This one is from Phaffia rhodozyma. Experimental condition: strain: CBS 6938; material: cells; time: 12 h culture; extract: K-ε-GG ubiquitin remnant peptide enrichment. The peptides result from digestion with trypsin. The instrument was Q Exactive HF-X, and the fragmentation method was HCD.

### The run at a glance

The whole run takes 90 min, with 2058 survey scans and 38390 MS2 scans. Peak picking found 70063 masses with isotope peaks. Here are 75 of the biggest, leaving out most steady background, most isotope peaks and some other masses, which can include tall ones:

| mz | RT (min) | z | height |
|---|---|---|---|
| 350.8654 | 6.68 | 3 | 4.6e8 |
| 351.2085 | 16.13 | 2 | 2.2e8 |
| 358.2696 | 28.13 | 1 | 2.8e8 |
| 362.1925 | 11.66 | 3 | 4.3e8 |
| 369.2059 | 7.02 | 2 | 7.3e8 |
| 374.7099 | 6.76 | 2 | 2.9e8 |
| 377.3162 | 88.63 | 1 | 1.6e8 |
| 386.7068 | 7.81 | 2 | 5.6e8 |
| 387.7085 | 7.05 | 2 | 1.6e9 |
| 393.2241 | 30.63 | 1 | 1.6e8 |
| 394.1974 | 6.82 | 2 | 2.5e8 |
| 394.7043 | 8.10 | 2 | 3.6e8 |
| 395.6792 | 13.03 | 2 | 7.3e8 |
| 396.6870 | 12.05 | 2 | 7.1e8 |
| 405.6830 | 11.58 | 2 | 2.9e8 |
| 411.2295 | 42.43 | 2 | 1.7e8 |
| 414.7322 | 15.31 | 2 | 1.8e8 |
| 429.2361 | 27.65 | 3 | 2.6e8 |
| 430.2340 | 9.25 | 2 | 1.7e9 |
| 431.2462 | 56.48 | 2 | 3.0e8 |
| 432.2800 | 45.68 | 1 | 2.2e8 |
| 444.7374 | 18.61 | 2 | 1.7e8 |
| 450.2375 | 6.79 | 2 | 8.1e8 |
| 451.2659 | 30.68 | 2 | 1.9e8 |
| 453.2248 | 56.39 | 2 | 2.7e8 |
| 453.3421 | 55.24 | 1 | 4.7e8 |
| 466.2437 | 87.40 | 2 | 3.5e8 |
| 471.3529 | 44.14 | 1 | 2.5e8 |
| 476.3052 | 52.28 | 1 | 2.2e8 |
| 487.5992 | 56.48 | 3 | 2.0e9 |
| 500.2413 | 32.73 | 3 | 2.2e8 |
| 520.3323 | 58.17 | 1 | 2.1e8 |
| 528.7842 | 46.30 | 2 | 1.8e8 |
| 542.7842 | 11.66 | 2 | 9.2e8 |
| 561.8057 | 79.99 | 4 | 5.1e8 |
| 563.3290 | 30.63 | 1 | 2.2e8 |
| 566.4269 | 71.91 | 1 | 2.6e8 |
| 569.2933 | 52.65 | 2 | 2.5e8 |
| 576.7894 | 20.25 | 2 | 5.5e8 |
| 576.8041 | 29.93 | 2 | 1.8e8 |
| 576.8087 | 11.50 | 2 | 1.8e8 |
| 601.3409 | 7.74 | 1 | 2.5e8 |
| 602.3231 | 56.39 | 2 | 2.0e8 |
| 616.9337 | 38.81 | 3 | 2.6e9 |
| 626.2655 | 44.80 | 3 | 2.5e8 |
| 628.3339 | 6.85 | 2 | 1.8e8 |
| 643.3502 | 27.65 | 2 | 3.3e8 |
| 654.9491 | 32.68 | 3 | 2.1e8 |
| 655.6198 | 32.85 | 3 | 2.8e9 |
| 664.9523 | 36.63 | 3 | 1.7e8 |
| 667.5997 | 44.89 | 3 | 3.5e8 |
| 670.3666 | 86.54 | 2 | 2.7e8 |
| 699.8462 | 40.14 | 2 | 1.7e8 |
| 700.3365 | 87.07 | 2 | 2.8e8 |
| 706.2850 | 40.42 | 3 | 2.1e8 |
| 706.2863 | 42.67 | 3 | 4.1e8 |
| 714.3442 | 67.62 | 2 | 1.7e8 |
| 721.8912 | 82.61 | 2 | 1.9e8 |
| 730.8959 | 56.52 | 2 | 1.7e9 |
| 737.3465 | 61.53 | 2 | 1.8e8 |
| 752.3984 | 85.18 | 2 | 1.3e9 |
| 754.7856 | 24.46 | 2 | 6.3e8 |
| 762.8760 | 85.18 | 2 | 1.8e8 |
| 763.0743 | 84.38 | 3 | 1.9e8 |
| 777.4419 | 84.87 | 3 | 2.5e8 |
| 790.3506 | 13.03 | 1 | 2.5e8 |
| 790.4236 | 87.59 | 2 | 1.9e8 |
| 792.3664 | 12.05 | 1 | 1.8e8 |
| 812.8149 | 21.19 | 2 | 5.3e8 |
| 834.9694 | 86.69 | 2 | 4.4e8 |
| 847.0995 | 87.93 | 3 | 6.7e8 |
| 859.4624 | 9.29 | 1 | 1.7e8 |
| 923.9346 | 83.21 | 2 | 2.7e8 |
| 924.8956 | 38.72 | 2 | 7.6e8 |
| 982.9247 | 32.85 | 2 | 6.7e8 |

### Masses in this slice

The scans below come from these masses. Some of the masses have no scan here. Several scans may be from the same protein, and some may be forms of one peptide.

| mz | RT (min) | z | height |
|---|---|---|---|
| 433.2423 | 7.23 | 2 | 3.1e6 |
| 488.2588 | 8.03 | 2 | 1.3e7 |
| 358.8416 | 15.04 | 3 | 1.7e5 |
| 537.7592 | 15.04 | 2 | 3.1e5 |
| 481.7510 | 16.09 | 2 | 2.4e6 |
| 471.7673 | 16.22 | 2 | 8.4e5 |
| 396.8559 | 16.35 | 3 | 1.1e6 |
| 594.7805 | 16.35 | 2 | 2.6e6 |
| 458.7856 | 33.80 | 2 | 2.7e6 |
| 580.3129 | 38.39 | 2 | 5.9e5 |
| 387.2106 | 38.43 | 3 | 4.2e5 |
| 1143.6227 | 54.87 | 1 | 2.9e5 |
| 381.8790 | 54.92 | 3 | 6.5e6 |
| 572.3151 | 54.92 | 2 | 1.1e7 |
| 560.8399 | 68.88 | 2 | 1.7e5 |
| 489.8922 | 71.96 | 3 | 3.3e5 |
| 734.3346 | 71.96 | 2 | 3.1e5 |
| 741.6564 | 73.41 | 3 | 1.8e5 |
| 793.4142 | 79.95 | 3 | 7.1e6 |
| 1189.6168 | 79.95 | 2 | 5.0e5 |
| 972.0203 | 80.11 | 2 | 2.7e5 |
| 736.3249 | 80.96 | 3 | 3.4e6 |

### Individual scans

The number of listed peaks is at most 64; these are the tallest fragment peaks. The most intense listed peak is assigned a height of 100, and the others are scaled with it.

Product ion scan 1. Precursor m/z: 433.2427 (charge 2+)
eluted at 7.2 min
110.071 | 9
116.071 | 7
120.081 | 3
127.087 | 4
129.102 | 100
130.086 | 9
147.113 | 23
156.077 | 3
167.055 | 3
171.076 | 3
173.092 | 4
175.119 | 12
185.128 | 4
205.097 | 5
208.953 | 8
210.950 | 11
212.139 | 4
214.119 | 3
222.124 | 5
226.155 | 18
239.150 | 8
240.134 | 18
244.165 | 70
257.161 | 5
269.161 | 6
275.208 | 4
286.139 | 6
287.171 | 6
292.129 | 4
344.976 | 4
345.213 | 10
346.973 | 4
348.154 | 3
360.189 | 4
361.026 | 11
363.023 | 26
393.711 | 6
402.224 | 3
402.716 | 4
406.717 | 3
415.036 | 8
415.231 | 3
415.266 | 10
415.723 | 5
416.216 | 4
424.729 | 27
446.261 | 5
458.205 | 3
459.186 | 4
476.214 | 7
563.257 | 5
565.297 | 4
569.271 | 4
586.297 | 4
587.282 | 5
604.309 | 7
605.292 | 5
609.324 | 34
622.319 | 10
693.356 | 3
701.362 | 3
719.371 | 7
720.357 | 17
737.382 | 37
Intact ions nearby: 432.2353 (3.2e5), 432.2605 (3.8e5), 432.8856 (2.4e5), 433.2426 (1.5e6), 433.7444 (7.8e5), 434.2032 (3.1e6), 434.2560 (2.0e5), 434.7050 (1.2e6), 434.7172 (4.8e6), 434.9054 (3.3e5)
Sequence: KQYTTPK
Probability: 99%
Next best: none
Fragment assignments:
129.102 → y1-H2O
130.086 → y1-NH3
147.113 → y1
226.155 → y2-H2O
239.150 → b2-H2O
240.134 → b2-NH3
244.165 → y2
257.161 → b2
292.129 → QY internal
345.213 → y3
360.189 → b6²⁺
424.729 → p-NH3²⁺
446.261 → y4
604.309 → b5-H2O
605.292 → b5-NH3
609.324 → y5
622.319 → b5
701.362 → b6-H2O
719.371 → b6
720.357 → y6-NH3
737.382 → y6

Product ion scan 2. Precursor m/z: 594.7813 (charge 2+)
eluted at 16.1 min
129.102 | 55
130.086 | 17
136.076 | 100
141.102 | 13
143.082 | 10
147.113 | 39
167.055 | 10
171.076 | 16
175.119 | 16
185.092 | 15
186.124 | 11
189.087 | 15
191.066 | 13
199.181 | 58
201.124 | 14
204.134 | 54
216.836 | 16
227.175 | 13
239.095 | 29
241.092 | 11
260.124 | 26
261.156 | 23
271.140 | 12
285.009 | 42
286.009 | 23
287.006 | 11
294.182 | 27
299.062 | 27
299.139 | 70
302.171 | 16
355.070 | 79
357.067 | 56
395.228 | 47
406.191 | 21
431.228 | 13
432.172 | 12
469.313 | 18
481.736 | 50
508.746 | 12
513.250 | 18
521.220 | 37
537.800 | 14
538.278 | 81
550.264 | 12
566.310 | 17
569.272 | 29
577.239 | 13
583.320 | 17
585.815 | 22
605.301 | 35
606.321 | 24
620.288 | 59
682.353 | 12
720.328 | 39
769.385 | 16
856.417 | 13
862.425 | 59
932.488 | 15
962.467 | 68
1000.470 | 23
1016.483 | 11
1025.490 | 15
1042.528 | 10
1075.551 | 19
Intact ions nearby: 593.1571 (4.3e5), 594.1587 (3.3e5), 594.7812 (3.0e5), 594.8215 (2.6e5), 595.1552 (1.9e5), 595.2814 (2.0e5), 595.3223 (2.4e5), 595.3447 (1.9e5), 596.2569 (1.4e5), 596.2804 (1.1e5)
Sequence: YYK[+114.0429]VDSDGK
Probability: 99%
Next best: none
Fragment assignments:
129.102 → y1-H2O
130.086 → y1-NH3
136.076 → Y immonium
147.113 → y1
186.124 → y2-H2O
204.134 → y2
299.139 → a2
406.191 → y4
513.250 → y8²⁺
521.220 → y5
569.272 → b3
620.288 → y6
862.425 → y7
1025.490 → y8

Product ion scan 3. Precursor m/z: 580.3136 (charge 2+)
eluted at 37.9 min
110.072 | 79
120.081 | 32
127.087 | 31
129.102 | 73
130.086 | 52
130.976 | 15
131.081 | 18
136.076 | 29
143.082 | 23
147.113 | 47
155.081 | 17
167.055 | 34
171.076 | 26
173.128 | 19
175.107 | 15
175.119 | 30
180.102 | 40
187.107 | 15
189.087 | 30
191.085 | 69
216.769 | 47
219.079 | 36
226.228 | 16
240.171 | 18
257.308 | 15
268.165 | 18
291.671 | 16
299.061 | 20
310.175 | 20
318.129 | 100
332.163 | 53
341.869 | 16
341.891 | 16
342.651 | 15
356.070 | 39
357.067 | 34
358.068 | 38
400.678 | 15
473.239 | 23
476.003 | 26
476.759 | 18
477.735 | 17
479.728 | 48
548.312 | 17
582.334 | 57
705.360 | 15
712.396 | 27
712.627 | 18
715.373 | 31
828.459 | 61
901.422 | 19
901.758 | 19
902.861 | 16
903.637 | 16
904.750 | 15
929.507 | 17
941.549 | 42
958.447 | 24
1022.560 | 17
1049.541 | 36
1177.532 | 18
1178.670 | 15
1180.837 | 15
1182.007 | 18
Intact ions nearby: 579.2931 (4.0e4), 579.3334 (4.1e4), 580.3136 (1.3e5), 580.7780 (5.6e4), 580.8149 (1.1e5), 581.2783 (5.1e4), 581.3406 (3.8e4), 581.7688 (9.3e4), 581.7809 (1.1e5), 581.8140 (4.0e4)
Sequence: M[+15.9949]AILK[+114.0429]YYK
Probability: 99%
Next best: none
Fragment assignments:
129.102 → y1-H2O
130.086 → y1-NH3
136.076 → Y immonium
147.113 → y1
155.081 → b2-CH4SO
191.085 → a2
219.079 → b2
268.165 → b3-CH4SO
310.175 → y2
332.163 → b3
473.239 → y3
548.312 → p-CH4SO²⁺
715.373 → y4
828.459 → y5
941.549 → y6

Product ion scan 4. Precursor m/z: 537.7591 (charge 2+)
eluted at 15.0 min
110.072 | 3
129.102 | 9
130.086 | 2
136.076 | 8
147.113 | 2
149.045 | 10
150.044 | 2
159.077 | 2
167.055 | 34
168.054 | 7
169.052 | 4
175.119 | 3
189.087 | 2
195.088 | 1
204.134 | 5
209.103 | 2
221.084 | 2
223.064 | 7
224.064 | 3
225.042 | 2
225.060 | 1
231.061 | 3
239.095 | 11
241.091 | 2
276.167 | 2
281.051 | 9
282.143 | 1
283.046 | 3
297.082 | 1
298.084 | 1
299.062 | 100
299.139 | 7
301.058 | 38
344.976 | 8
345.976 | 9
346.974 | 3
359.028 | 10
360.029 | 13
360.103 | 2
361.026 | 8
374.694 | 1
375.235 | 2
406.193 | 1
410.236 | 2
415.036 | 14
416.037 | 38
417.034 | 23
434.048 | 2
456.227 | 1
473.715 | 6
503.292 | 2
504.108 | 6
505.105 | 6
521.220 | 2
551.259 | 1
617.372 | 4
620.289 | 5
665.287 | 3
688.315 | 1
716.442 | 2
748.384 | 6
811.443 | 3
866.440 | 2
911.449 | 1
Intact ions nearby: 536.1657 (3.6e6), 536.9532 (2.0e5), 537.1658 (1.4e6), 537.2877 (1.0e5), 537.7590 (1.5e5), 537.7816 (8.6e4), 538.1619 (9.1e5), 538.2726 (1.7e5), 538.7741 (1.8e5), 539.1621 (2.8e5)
Compared with scan 2, the neutral mass is about 114.04 Da lighter. Shared peaks include that scan's y1, y2, y4, y5 and y6. Moved by the same mass, divided by the ion's charge: scan 2's y7 to 748.384, y8 to 911.449, y8²⁺ to 456.227.
Sequence: YYKVDSDGK
Probability: 90%
Next best: none
Fragment assignments:
129.102 → y1-H2O
130.086 → y1-NH3
136.076 → Y immonium
147.113 → y1
195.088 → y4-NH3²⁺
204.134 → y2
299.139 → a2
374.694 → y7²⁺
406.193 → y4
456.227 → y8²⁺
521.220 → y5
620.289 → y6
748.384 → y7
911.449 → y8

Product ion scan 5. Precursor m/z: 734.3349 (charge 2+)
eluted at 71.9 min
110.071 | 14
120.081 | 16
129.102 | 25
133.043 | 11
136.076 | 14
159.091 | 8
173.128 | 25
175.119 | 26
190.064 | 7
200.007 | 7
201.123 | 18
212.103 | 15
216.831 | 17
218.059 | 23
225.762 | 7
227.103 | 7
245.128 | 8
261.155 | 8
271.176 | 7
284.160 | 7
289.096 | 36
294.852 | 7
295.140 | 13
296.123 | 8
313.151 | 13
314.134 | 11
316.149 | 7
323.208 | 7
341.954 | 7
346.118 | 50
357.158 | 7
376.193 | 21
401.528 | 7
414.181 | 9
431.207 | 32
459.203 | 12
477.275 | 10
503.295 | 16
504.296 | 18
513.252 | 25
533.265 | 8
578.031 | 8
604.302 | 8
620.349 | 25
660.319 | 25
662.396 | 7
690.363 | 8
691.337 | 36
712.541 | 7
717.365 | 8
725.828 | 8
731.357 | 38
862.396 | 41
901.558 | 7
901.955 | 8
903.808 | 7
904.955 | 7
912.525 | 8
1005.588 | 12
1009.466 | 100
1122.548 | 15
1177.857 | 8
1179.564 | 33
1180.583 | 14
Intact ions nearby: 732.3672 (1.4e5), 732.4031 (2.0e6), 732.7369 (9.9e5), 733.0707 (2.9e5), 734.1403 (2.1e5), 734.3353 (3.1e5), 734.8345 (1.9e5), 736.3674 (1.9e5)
Sequence: C[+57.0215]GAGIFMAFHSNR
Probability: 99%
Next best: none
Fragment assignments:
110.071 → H immonium
120.081 → F immonium
133.043 → a1
175.119 → y1
190.064 → a2
218.059 → b2
289.096 → b3
346.118 → b4
376.193 → y3
431.207 → a5
459.203 → b5
513.252 → y4
660.319 → y5
725.828 → p-NH3²⁺
731.357 → y6
862.396 → y7
1009.466 → y8
1122.548 → y9
1179.564 → y10

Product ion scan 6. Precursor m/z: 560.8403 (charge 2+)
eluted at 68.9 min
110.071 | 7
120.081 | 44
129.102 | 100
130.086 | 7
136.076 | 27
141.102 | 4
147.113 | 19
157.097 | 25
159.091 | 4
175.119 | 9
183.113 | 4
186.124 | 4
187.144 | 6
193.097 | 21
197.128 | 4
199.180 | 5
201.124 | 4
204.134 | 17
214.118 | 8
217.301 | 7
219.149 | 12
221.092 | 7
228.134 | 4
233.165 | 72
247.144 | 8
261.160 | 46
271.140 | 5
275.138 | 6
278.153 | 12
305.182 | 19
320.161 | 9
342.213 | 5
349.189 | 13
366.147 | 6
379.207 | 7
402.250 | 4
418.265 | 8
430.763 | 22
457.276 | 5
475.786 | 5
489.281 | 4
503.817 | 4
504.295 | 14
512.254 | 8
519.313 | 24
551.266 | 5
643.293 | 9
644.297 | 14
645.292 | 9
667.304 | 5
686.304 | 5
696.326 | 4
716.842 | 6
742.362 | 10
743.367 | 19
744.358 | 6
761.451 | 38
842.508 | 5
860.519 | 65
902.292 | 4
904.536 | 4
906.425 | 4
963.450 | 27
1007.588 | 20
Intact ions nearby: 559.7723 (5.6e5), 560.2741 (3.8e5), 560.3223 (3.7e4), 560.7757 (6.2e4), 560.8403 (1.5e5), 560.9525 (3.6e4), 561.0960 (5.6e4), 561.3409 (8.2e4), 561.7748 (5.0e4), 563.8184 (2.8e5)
Sequence: IFVK[+114.0429]TLTGK
Probability: 99%
Next best: none
Fragment assignments:
120.081 → F immonium
129.102 → y1-H2O
130.086 → y1-NH3
147.113 → y1
186.124 → y2-H2O
201.124 → y4-NH3²⁺
204.134 → y2
219.149 → FV-CO internal
233.165 → a2
247.144 → FV internal
261.160 → b2
305.182 → y3
342.213 → VK[+114.0429] internal
418.265 → y4
430.763 → y7²⁺
457.276 → K[+114.0429]TL internal
489.281 → FVK[+114.0429] internal
504.295 → y8²⁺
519.313 → y5
761.451 → y6
842.508 → y7-H2O
860.519 → y7
1007.588 → y8

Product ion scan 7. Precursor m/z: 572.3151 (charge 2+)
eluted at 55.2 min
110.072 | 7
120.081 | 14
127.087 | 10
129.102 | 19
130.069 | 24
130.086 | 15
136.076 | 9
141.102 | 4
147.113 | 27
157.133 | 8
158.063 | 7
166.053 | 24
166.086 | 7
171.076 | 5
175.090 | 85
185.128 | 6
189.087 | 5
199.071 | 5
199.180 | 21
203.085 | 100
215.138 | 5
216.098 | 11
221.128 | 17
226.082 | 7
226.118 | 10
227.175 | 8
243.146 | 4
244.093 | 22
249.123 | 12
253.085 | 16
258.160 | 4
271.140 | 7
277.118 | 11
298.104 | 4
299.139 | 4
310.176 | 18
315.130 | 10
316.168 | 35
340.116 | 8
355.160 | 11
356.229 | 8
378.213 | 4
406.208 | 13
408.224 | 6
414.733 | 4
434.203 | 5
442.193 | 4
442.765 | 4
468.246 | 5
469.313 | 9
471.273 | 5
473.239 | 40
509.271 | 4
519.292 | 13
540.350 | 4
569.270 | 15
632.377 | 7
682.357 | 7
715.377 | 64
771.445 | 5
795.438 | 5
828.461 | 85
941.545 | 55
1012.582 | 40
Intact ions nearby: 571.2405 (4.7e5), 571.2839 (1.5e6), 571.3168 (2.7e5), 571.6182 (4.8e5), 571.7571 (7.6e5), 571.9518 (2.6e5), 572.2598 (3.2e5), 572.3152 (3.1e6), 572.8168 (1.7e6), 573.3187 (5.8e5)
Compared with scan 3, this peptide measures about 16.00 Da lighter. The peaks in common include scan 3's y1, y2, y3, y4, y5 and y6. Shifted by that mass: that scan's b2 to 203.085, b3 to 316.168.
Sequence: MAILK[+114.0429]YYK
Probability: 99%
Next best: none
Fragment assignments:
129.102 → y1-H2O
130.086 → y1-NH3
136.076 → Y immonium
147.113 → y1
157.133 → AI-CO internal
175.090 → a2
185.128 → AI internal
199.180 → IL-CO internal
203.085 → b2
227.175 → IL internal
310.176 → y2
316.168 → b3
356.229 → LK[+114.0429] internal
378.213 → K[+114.0429]Y-CO internal
406.208 → K[+114.0429]Y internal
414.733 → y5²⁺
469.313 → ILK[+114.0429] internal
471.273 → y6²⁺
473.239 → y3
519.292 → LK[+114.0429]Y internal
540.350 → AILK[+114.0429] internal
569.270 → K[+114.0429]YY internal
632.377 → ILK[+114.0429]Y internal
682.357 → LK[+114.0429]YY internal
715.377 → y4
828.461 → y5
941.545 → y6
1012.582 → y7

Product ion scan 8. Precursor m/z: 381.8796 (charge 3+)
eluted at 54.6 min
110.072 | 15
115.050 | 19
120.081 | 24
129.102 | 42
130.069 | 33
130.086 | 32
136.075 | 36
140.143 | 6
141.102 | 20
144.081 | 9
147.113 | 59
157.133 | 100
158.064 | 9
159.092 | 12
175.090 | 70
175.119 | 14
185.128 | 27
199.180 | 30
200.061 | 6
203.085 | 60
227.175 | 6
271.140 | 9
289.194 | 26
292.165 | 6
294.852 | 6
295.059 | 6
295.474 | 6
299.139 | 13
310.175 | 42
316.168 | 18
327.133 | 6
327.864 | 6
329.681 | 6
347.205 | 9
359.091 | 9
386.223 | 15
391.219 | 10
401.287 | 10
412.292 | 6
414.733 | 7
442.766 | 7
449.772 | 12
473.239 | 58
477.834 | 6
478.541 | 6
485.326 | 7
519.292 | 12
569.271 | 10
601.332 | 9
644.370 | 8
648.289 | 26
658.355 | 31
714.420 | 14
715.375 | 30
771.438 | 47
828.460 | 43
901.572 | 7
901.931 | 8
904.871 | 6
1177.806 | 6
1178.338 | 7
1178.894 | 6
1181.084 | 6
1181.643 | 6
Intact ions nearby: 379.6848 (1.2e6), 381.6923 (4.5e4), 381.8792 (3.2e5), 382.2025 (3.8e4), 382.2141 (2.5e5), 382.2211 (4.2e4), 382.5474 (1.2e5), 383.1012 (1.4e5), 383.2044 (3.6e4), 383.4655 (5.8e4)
The same neutral mass as scan 7, in a different charge state. Recurring here: scan 7's b2, b3, y1, y2, y3, y4, y5 and y5²⁺.
Sequence: MAILK[+114.0429]YYK
Probability: 99%
Next best: none
Fragment assignments:
129.102 → y1-H2O
130.086 → y1-NH3
136.075 → Y immonium
147.113 → y1
175.090 → a2
203.085 → b2
292.165 → y2-H2O
310.175 → y2
316.168 → b3
414.733 → y5²⁺
473.239 → y3
519.292 → LK[+114.0429]Y internal
569.271 → K[+114.0429]YY internal
715.375 → y4
828.460 → y5

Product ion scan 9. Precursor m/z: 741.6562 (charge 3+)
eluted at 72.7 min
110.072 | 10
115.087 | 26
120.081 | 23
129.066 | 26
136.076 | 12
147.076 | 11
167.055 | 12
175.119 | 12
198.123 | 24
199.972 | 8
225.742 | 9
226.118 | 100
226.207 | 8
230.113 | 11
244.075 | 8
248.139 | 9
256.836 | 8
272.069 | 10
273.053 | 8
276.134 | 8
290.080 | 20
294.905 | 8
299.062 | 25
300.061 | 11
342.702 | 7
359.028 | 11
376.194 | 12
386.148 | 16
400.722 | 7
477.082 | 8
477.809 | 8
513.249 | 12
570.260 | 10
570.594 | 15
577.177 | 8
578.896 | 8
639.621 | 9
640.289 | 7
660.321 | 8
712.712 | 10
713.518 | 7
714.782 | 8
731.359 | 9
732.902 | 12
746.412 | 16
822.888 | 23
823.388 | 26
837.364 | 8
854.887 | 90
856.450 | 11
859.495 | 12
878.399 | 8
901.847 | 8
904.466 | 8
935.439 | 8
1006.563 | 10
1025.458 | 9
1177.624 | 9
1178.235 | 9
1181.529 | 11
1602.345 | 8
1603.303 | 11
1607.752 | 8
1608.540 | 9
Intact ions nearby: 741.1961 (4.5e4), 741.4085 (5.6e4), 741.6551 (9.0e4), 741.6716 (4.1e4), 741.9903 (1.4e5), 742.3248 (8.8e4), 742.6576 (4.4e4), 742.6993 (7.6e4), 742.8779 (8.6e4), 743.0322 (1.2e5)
Compared with scan 5, the neutral mass is about 755.29 Da heavier. The peaks in common include scan 5's y1, y3, y4, y5 and y6.
Sequence: EC[+57.0215]PQPQC[+57.0215]GAGIFM[+15.9949]AFHSNR
Probability: 99%
Next best: none
Fragment assignments:
110.072 → H immonium
120.081 → F immonium
175.119 → y1
272.069 → b2-H2O
290.080 → b2
376.194 → y3
386.148 → C[+57.0215]PQ internal
513.249 → y4
660.321 → y5
731.359 → y6
822.888 → y15-CH4SO²⁺
823.388 → y15-CH4SO²⁺ iso1
854.887 → y15²⁺
878.399 → y7
1025.458 → y8

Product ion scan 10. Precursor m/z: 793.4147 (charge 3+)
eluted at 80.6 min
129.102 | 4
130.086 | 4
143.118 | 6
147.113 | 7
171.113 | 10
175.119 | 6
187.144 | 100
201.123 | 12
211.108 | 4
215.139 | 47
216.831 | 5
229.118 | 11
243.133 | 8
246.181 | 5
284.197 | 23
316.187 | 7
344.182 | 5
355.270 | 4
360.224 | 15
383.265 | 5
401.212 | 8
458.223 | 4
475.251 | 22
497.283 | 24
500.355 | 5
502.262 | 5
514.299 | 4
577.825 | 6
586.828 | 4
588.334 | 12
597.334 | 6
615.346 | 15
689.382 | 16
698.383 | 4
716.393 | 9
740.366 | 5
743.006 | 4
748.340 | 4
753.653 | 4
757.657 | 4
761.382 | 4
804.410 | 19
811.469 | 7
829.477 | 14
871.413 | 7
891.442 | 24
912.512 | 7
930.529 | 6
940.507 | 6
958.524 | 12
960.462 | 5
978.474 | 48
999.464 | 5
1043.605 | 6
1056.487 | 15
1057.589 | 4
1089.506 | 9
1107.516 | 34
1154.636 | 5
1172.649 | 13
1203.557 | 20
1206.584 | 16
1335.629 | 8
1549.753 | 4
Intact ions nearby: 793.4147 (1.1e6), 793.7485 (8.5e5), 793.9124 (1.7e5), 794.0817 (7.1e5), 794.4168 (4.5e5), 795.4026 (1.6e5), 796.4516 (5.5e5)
Sequence: TLTGK[+114.0429]TITLEVESSDTIDNVK
Probability: 99%
Next best: none
Fragment assignments:
129.102 → y1-H2O
130.086 → y1-NH3
147.113 → y1
187.144 → a2
201.123 → EV-CO internal
211.108 → EV-H2O internal
215.139 → b2
229.118 → EV internal
243.133 → LE internal
246.181 → y2
316.187 → b3
344.182 → TLE internal
360.224 → y3
401.212 → TGK[+114.0429] internal
458.223 → y4-NH3
475.251 → y4
502.262 → TGK[+114.0429]T internal
514.299 → LTGK[+114.0429] internal
577.825 → b10-H2O²⁺
586.828 → b10²⁺
588.334 → y5
597.334 → b5-H2O
615.346 → b5
689.382 → y6
698.383 → b6-H2O
716.393 → b6
804.410 → y7
811.469 → b7-H2O
829.477 → b7
891.442 → y8
912.512 → b8-H2O
930.529 → b8
960.462 → y9-H2O
978.474 → y9
1043.605 → b9
1089.506 → y10-H2O
1107.516 → y10
1154.636 → b10-H2O
1172.649 → b10
1206.584 → y11
1335.629 → y12
1549.753 → y14

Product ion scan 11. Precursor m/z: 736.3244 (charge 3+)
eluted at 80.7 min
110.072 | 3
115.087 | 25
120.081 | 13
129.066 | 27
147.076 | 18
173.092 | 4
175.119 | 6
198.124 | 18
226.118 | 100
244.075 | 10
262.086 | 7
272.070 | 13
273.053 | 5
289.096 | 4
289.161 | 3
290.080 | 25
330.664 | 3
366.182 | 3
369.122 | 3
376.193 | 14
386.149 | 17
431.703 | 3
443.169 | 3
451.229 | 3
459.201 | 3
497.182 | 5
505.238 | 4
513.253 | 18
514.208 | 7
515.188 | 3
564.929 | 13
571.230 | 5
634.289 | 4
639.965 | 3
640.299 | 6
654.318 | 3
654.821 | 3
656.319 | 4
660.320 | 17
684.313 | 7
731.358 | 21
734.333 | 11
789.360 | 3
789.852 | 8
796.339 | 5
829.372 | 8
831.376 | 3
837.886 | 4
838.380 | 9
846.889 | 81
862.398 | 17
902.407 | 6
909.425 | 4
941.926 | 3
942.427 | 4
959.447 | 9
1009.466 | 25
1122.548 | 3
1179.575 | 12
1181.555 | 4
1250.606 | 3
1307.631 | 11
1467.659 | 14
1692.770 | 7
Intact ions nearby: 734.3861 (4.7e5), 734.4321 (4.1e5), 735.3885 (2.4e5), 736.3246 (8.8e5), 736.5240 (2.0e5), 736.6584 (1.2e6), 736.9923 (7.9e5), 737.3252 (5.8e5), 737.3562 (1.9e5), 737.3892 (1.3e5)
Relative to scan 9, the neutral mass is about 16.00 Da lighter. Recurring here: that scan's b2, y1, y3, y4, y5 and y6. Shifted by that mass, divided by the ion's charge: scan 9's y7 to 862.398, y8 to 1009.466, y15²⁺ to 846.889.
Sequence: EC[+57.0215]PQPQC[+57.0215]GAGIFMAFHSNR
Probability: 99%
Next best: none
Fragment assignments:
110.072 → H immonium
120.081 → F immonium
129.066 → GA internal
175.119 → y1
198.124 → PQ-CO internal
226.118 → PQ internal
262.086 → a2
272.070 → b2-H2O
289.096 → QC[+57.0215] internal
289.161 → y2
290.080 → b2
330.664 → y5²⁺
366.182 → y6²⁺
369.122 → b3-H2O
376.193 → y3
386.149 → C[+57.0215]PQ internal
431.703 → y7²⁺
443.169 → PQC[+57.0215]G internal
451.229 → PQPQ internal
497.182 → b4-H2O
505.238 → y8²⁺
513.253 → y4
514.208 → QPQC[+57.0215] internal
515.188 → b4
571.230 → PQC[+57.0215]GAG internal
639.965 → y17³⁺
640.299 → y17³⁺ iso1
654.318 → y12²⁺
654.821 → y12²⁺ iso1
660.320 → y5
731.358 → y6
734.333 → y13²⁺
789.360 → y14-H2O²⁺
789.852 → y14-NH3²⁺
837.886 → y15-H2O²⁺
838.380 → y15-NH3²⁺
846.889 → y15²⁺
862.398 → y7
902.407 → y16-NH3²⁺
959.447 → y17²⁺
1009.466 → y8
1122.548 → y9
1179.575 → y10
1250.606 → y11
1307.631 → y12
1467.659 → y13
1692.770 → y15

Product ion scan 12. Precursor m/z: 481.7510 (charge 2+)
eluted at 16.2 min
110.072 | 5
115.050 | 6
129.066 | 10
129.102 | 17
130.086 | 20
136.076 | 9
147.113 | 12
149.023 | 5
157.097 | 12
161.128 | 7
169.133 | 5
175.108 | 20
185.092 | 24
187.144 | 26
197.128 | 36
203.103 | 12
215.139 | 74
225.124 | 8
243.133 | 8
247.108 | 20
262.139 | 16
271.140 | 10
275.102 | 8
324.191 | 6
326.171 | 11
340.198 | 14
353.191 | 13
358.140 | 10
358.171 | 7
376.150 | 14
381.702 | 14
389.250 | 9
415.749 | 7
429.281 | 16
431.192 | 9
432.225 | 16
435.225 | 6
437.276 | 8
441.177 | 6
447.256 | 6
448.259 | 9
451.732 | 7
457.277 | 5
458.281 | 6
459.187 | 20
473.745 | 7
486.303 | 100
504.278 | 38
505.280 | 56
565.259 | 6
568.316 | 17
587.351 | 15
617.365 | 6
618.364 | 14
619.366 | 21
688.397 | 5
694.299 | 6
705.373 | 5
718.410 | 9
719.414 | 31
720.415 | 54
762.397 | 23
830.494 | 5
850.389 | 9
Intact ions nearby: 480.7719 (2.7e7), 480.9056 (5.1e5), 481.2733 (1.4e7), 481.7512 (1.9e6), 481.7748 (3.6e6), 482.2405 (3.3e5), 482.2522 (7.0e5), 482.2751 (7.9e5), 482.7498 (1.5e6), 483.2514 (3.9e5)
Sequence: [-17.0265]-QYTTPK[+114.0429]K
Probability: 99%
Next best: none
Fragment assignments:
129.102 → y1-H2O
130.086 → y1-NH3
136.076 → Y immonium
147.113 → y1
247.108 → a2
275.102 → b2
358.140 → b3-H2O
376.150 → b3
389.250 → y2
459.187 → b4-H2O
486.303 → y3
587.351 → y4
688.397 → y5

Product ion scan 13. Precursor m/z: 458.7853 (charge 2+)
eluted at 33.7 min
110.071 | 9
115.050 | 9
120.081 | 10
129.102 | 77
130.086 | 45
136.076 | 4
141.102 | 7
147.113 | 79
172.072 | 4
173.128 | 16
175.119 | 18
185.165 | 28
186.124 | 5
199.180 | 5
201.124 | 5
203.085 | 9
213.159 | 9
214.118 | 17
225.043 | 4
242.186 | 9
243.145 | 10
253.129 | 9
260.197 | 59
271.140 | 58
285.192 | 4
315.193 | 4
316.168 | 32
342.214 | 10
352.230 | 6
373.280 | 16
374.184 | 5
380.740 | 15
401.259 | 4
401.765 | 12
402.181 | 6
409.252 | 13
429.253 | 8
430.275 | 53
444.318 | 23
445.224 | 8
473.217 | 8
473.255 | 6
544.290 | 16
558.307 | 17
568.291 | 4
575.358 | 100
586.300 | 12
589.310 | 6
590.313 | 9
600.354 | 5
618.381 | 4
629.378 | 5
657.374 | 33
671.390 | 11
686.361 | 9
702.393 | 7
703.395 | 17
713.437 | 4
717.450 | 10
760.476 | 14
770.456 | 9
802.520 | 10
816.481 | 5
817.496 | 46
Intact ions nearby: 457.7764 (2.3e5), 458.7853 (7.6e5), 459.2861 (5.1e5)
Sequence: VK[+114.0429]MAILK
Probability: 99%
Next best: none
Fragment assignments:
129.102 → y1-H2O
130.086 → y1-NH3
147.113 → y1
203.085 → MA internal
242.186 → y2-H2O
260.197 → y2
316.168 → MAI internal
342.214 → b2
373.280 → y3
374.184 → K[+114.0429]M internal
409.252 → y6²⁺
429.253 → MAIL internal
444.318 → y4
445.224 → K[+114.0429]MA internal
473.255 → b3
544.290 → b4
558.307 → K[+114.0429]MAI internal
575.358 → y5
629.378 → a5
657.374 → b5
770.456 → b6
817.496 → y6

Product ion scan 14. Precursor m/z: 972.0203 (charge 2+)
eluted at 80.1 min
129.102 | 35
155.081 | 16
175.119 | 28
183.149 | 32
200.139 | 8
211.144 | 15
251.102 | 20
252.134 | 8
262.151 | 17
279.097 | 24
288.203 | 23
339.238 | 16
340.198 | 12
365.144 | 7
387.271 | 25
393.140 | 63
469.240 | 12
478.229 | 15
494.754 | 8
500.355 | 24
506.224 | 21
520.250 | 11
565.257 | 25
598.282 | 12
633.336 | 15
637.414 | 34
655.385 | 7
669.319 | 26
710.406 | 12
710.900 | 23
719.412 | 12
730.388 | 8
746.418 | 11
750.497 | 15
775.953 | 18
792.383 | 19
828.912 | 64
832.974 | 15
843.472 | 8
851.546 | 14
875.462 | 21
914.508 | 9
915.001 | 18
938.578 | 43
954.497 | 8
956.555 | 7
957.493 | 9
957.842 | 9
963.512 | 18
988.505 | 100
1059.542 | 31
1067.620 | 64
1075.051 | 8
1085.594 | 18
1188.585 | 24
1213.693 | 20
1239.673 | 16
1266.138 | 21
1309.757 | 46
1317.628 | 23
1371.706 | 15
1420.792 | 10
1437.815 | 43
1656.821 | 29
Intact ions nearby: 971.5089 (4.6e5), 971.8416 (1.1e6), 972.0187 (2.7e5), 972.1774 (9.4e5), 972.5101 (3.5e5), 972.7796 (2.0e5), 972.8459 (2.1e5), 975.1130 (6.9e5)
Sequence: DYNIQK[+114.0429]ESTLHLVLR
Probability: 99%
Next best: none
Fragment assignments:
175.119 → y1
251.102 → a2
279.097 → b2
288.203 → y2
365.144 → a3
387.271 → y3
393.140 → b3
478.229 → a4
500.355 → y4
506.224 → b4
637.414 → y5
655.385 → y10²⁺
710.406 → y11-H2O²⁺
710.900 → y11-NH3²⁺
719.412 → y11²⁺
750.497 → y6
775.953 → y12²⁺
832.974 → y13²⁺
851.546 → y7
914.508 → y14²⁺
915.001 → y14²⁺ iso1
938.578 → y8
963.512 → p-NH3²⁺
1067.620 → y9
1309.757 → y10
1420.792 → y11-NH3
1437.815 → y11

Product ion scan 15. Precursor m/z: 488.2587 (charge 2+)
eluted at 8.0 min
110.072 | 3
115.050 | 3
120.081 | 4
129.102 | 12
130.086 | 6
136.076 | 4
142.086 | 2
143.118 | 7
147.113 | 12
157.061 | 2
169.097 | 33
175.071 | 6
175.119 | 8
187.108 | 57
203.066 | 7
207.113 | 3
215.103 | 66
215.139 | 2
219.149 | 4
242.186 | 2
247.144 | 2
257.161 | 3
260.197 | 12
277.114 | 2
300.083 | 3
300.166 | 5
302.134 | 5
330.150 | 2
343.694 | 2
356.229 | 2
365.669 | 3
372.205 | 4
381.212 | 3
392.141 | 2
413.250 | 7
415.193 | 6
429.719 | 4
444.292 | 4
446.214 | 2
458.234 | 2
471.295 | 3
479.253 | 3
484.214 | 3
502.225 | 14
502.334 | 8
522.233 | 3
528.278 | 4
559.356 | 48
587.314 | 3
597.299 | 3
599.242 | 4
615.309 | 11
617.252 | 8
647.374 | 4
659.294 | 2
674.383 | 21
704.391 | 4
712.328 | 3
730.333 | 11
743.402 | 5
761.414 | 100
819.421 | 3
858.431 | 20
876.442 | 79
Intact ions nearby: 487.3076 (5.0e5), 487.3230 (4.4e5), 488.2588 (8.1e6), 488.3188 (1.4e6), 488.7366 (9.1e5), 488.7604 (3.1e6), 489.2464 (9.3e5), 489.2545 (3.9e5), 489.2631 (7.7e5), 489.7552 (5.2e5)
Sequence: VDSDGK[+114.0429]IK
Probability: 99%
Next best: none
Fragment assignments:
129.102 → y1-H2O
130.086 → y1-NH3
147.113 → y1
175.071 → DS-CO internal
187.108 → a2
203.066 → DS internal
215.103 → b2
242.186 → y2-H2O
260.197 → y2
300.166 → GK[+114.0429] internal
302.134 → b3
356.229 → K[+114.0429]I internal
372.205 → y6-H2O²⁺
381.212 → y6²⁺
413.250 → GK[+114.0429]I internal
415.193 → DGK[+114.0429] internal
429.719 → y7-H2O²⁺
479.253 → p-H2O²⁺
502.225 → SDGK[+114.0429] internal
502.334 → y3
528.278 → DGK[+114.0429]I internal
559.356 → y4
674.383 → y5
743.402 → y6-H2O
761.414 → y6
858.431 → y7-H2O
876.442 → y7

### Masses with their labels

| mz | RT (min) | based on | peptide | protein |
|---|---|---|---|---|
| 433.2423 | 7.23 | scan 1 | KQYTTPK | Ubiquitin-40s ribosomal protein s31 fusion protein (A0A0F7SE89) |
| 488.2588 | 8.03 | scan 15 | VDSDGK[+114.0429]IK | Ubiquitin-40s ribosomal protein s31 fusion protein (A0A0F7SE89) |
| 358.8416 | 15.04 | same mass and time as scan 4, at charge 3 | YYKVDSDGK | Ubiquitin-40s ribosomal protein s31 fusion protein (A0A0F7SE89) |
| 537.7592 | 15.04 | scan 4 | YYKVDSDGK | Ubiquitin-40s ribosomal protein s31 fusion protein (A0A0F7SE89) |
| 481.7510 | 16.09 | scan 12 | [-17.0265]-QYTTPK[+114.0429]K | Ubiquitin-40s ribosomal protein s31 fusion protein (A0A0F7SE89) |
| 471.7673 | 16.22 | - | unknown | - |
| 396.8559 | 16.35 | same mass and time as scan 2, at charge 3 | YYK[+114.0429]VDSDGK | Ubiquitin-40s ribosomal protein s31 fusion protein (A0A0F7SE89) |
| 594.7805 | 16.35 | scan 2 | YYK[+114.0429]VDSDGK | Ubiquitin-40s ribosomal protein s31 fusion protein (A0A0F7SE89) |
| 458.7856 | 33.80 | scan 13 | VK[+114.0429]MAILK | Ubiquitin-40s ribosomal protein s31 fusion protein (A0A0F7SE89) |
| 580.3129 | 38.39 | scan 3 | M[+15.9949]AILK[+114.0429]YYK | Ubiquitin-40s ribosomal protein s31 fusion protein (A0A0F7SE89) |
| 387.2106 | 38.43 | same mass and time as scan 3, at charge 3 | M[+15.9949]AILK[+114.0429]YYK | Ubiquitin-40s ribosomal protein s31 fusion protein (A0A0F7SE89) |
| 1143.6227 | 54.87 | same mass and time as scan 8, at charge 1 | MAILK[+114.0429]YYK | Ubiquitin-40s ribosomal protein s31 fusion protein (A0A0F7SE89) |
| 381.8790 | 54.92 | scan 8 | MAILK[+114.0429]YYK | Ubiquitin-40s ribosomal protein s31 fusion protein (A0A0F7SE89) |
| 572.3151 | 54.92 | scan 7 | MAILK[+114.0429]YYK | Ubiquitin-40s ribosomal protein s31 fusion protein (A0A0F7SE89) |
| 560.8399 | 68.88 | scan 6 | IFVK[+114.0429]TLTGK | Ubiquitin-40s ribosomal protein s31 fusion protein (A0A0F7SE89) |
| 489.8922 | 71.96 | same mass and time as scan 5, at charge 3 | C[+57.0215]GAGIFMAFHSNR | Ubiquitin-40s ribosomal protein s31 fusion protein (A0A0F7SE89) |
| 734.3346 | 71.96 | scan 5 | C[+57.0215]GAGIFMAFHSNR | Ubiquitin-40s ribosomal protein s31 fusion protein (A0A0F7SE89) |
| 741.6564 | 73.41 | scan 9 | EC[+57.0215]PQPQC[+57.0215]GAGIFM[+15.9949]AFHSNR | Ubiquitin-40s ribosomal protein s31 fusion protein (A0A0F7SE89) |
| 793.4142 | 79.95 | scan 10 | TLTGK[+114.0429]TITLEVESSDTIDNVK | Ubiquitin-40s ribosomal protein s31 fusion protein (A0A0F7SE89) |
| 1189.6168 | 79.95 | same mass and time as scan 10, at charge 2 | TLTGK[+114.0429]TITLEVESSDTIDNVK | Ubiquitin-40s ribosomal protein s31 fusion protein (A0A0F7SE89) |
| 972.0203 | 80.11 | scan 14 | DYNIQK[+114.0429]ESTLHLVLR | Ubiquitin-40s ribosomal protein s31 fusion protein (A0A0F7SE89) |
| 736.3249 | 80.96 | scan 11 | EC[+57.0215]PQPQC[+57.0215]GAGIFMAFHSNR | Ubiquitin-40s ribosomal protein s31 fusion protein (A0A0F7SE89) |

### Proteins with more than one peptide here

- Scans 1, 2, 3, 4, 5, 6, 7, 8, 9, 10, 11, 12, 13, 14 and 15: 11 peptides of Ubiquitin-40s ribosomal protein s31 fusion protein (A0A0F7SE89, Phaffia rhodozyma). These scans cover residues 14-38, 69-83, 94-101, 109-126 and 131-149 of its 169 residues.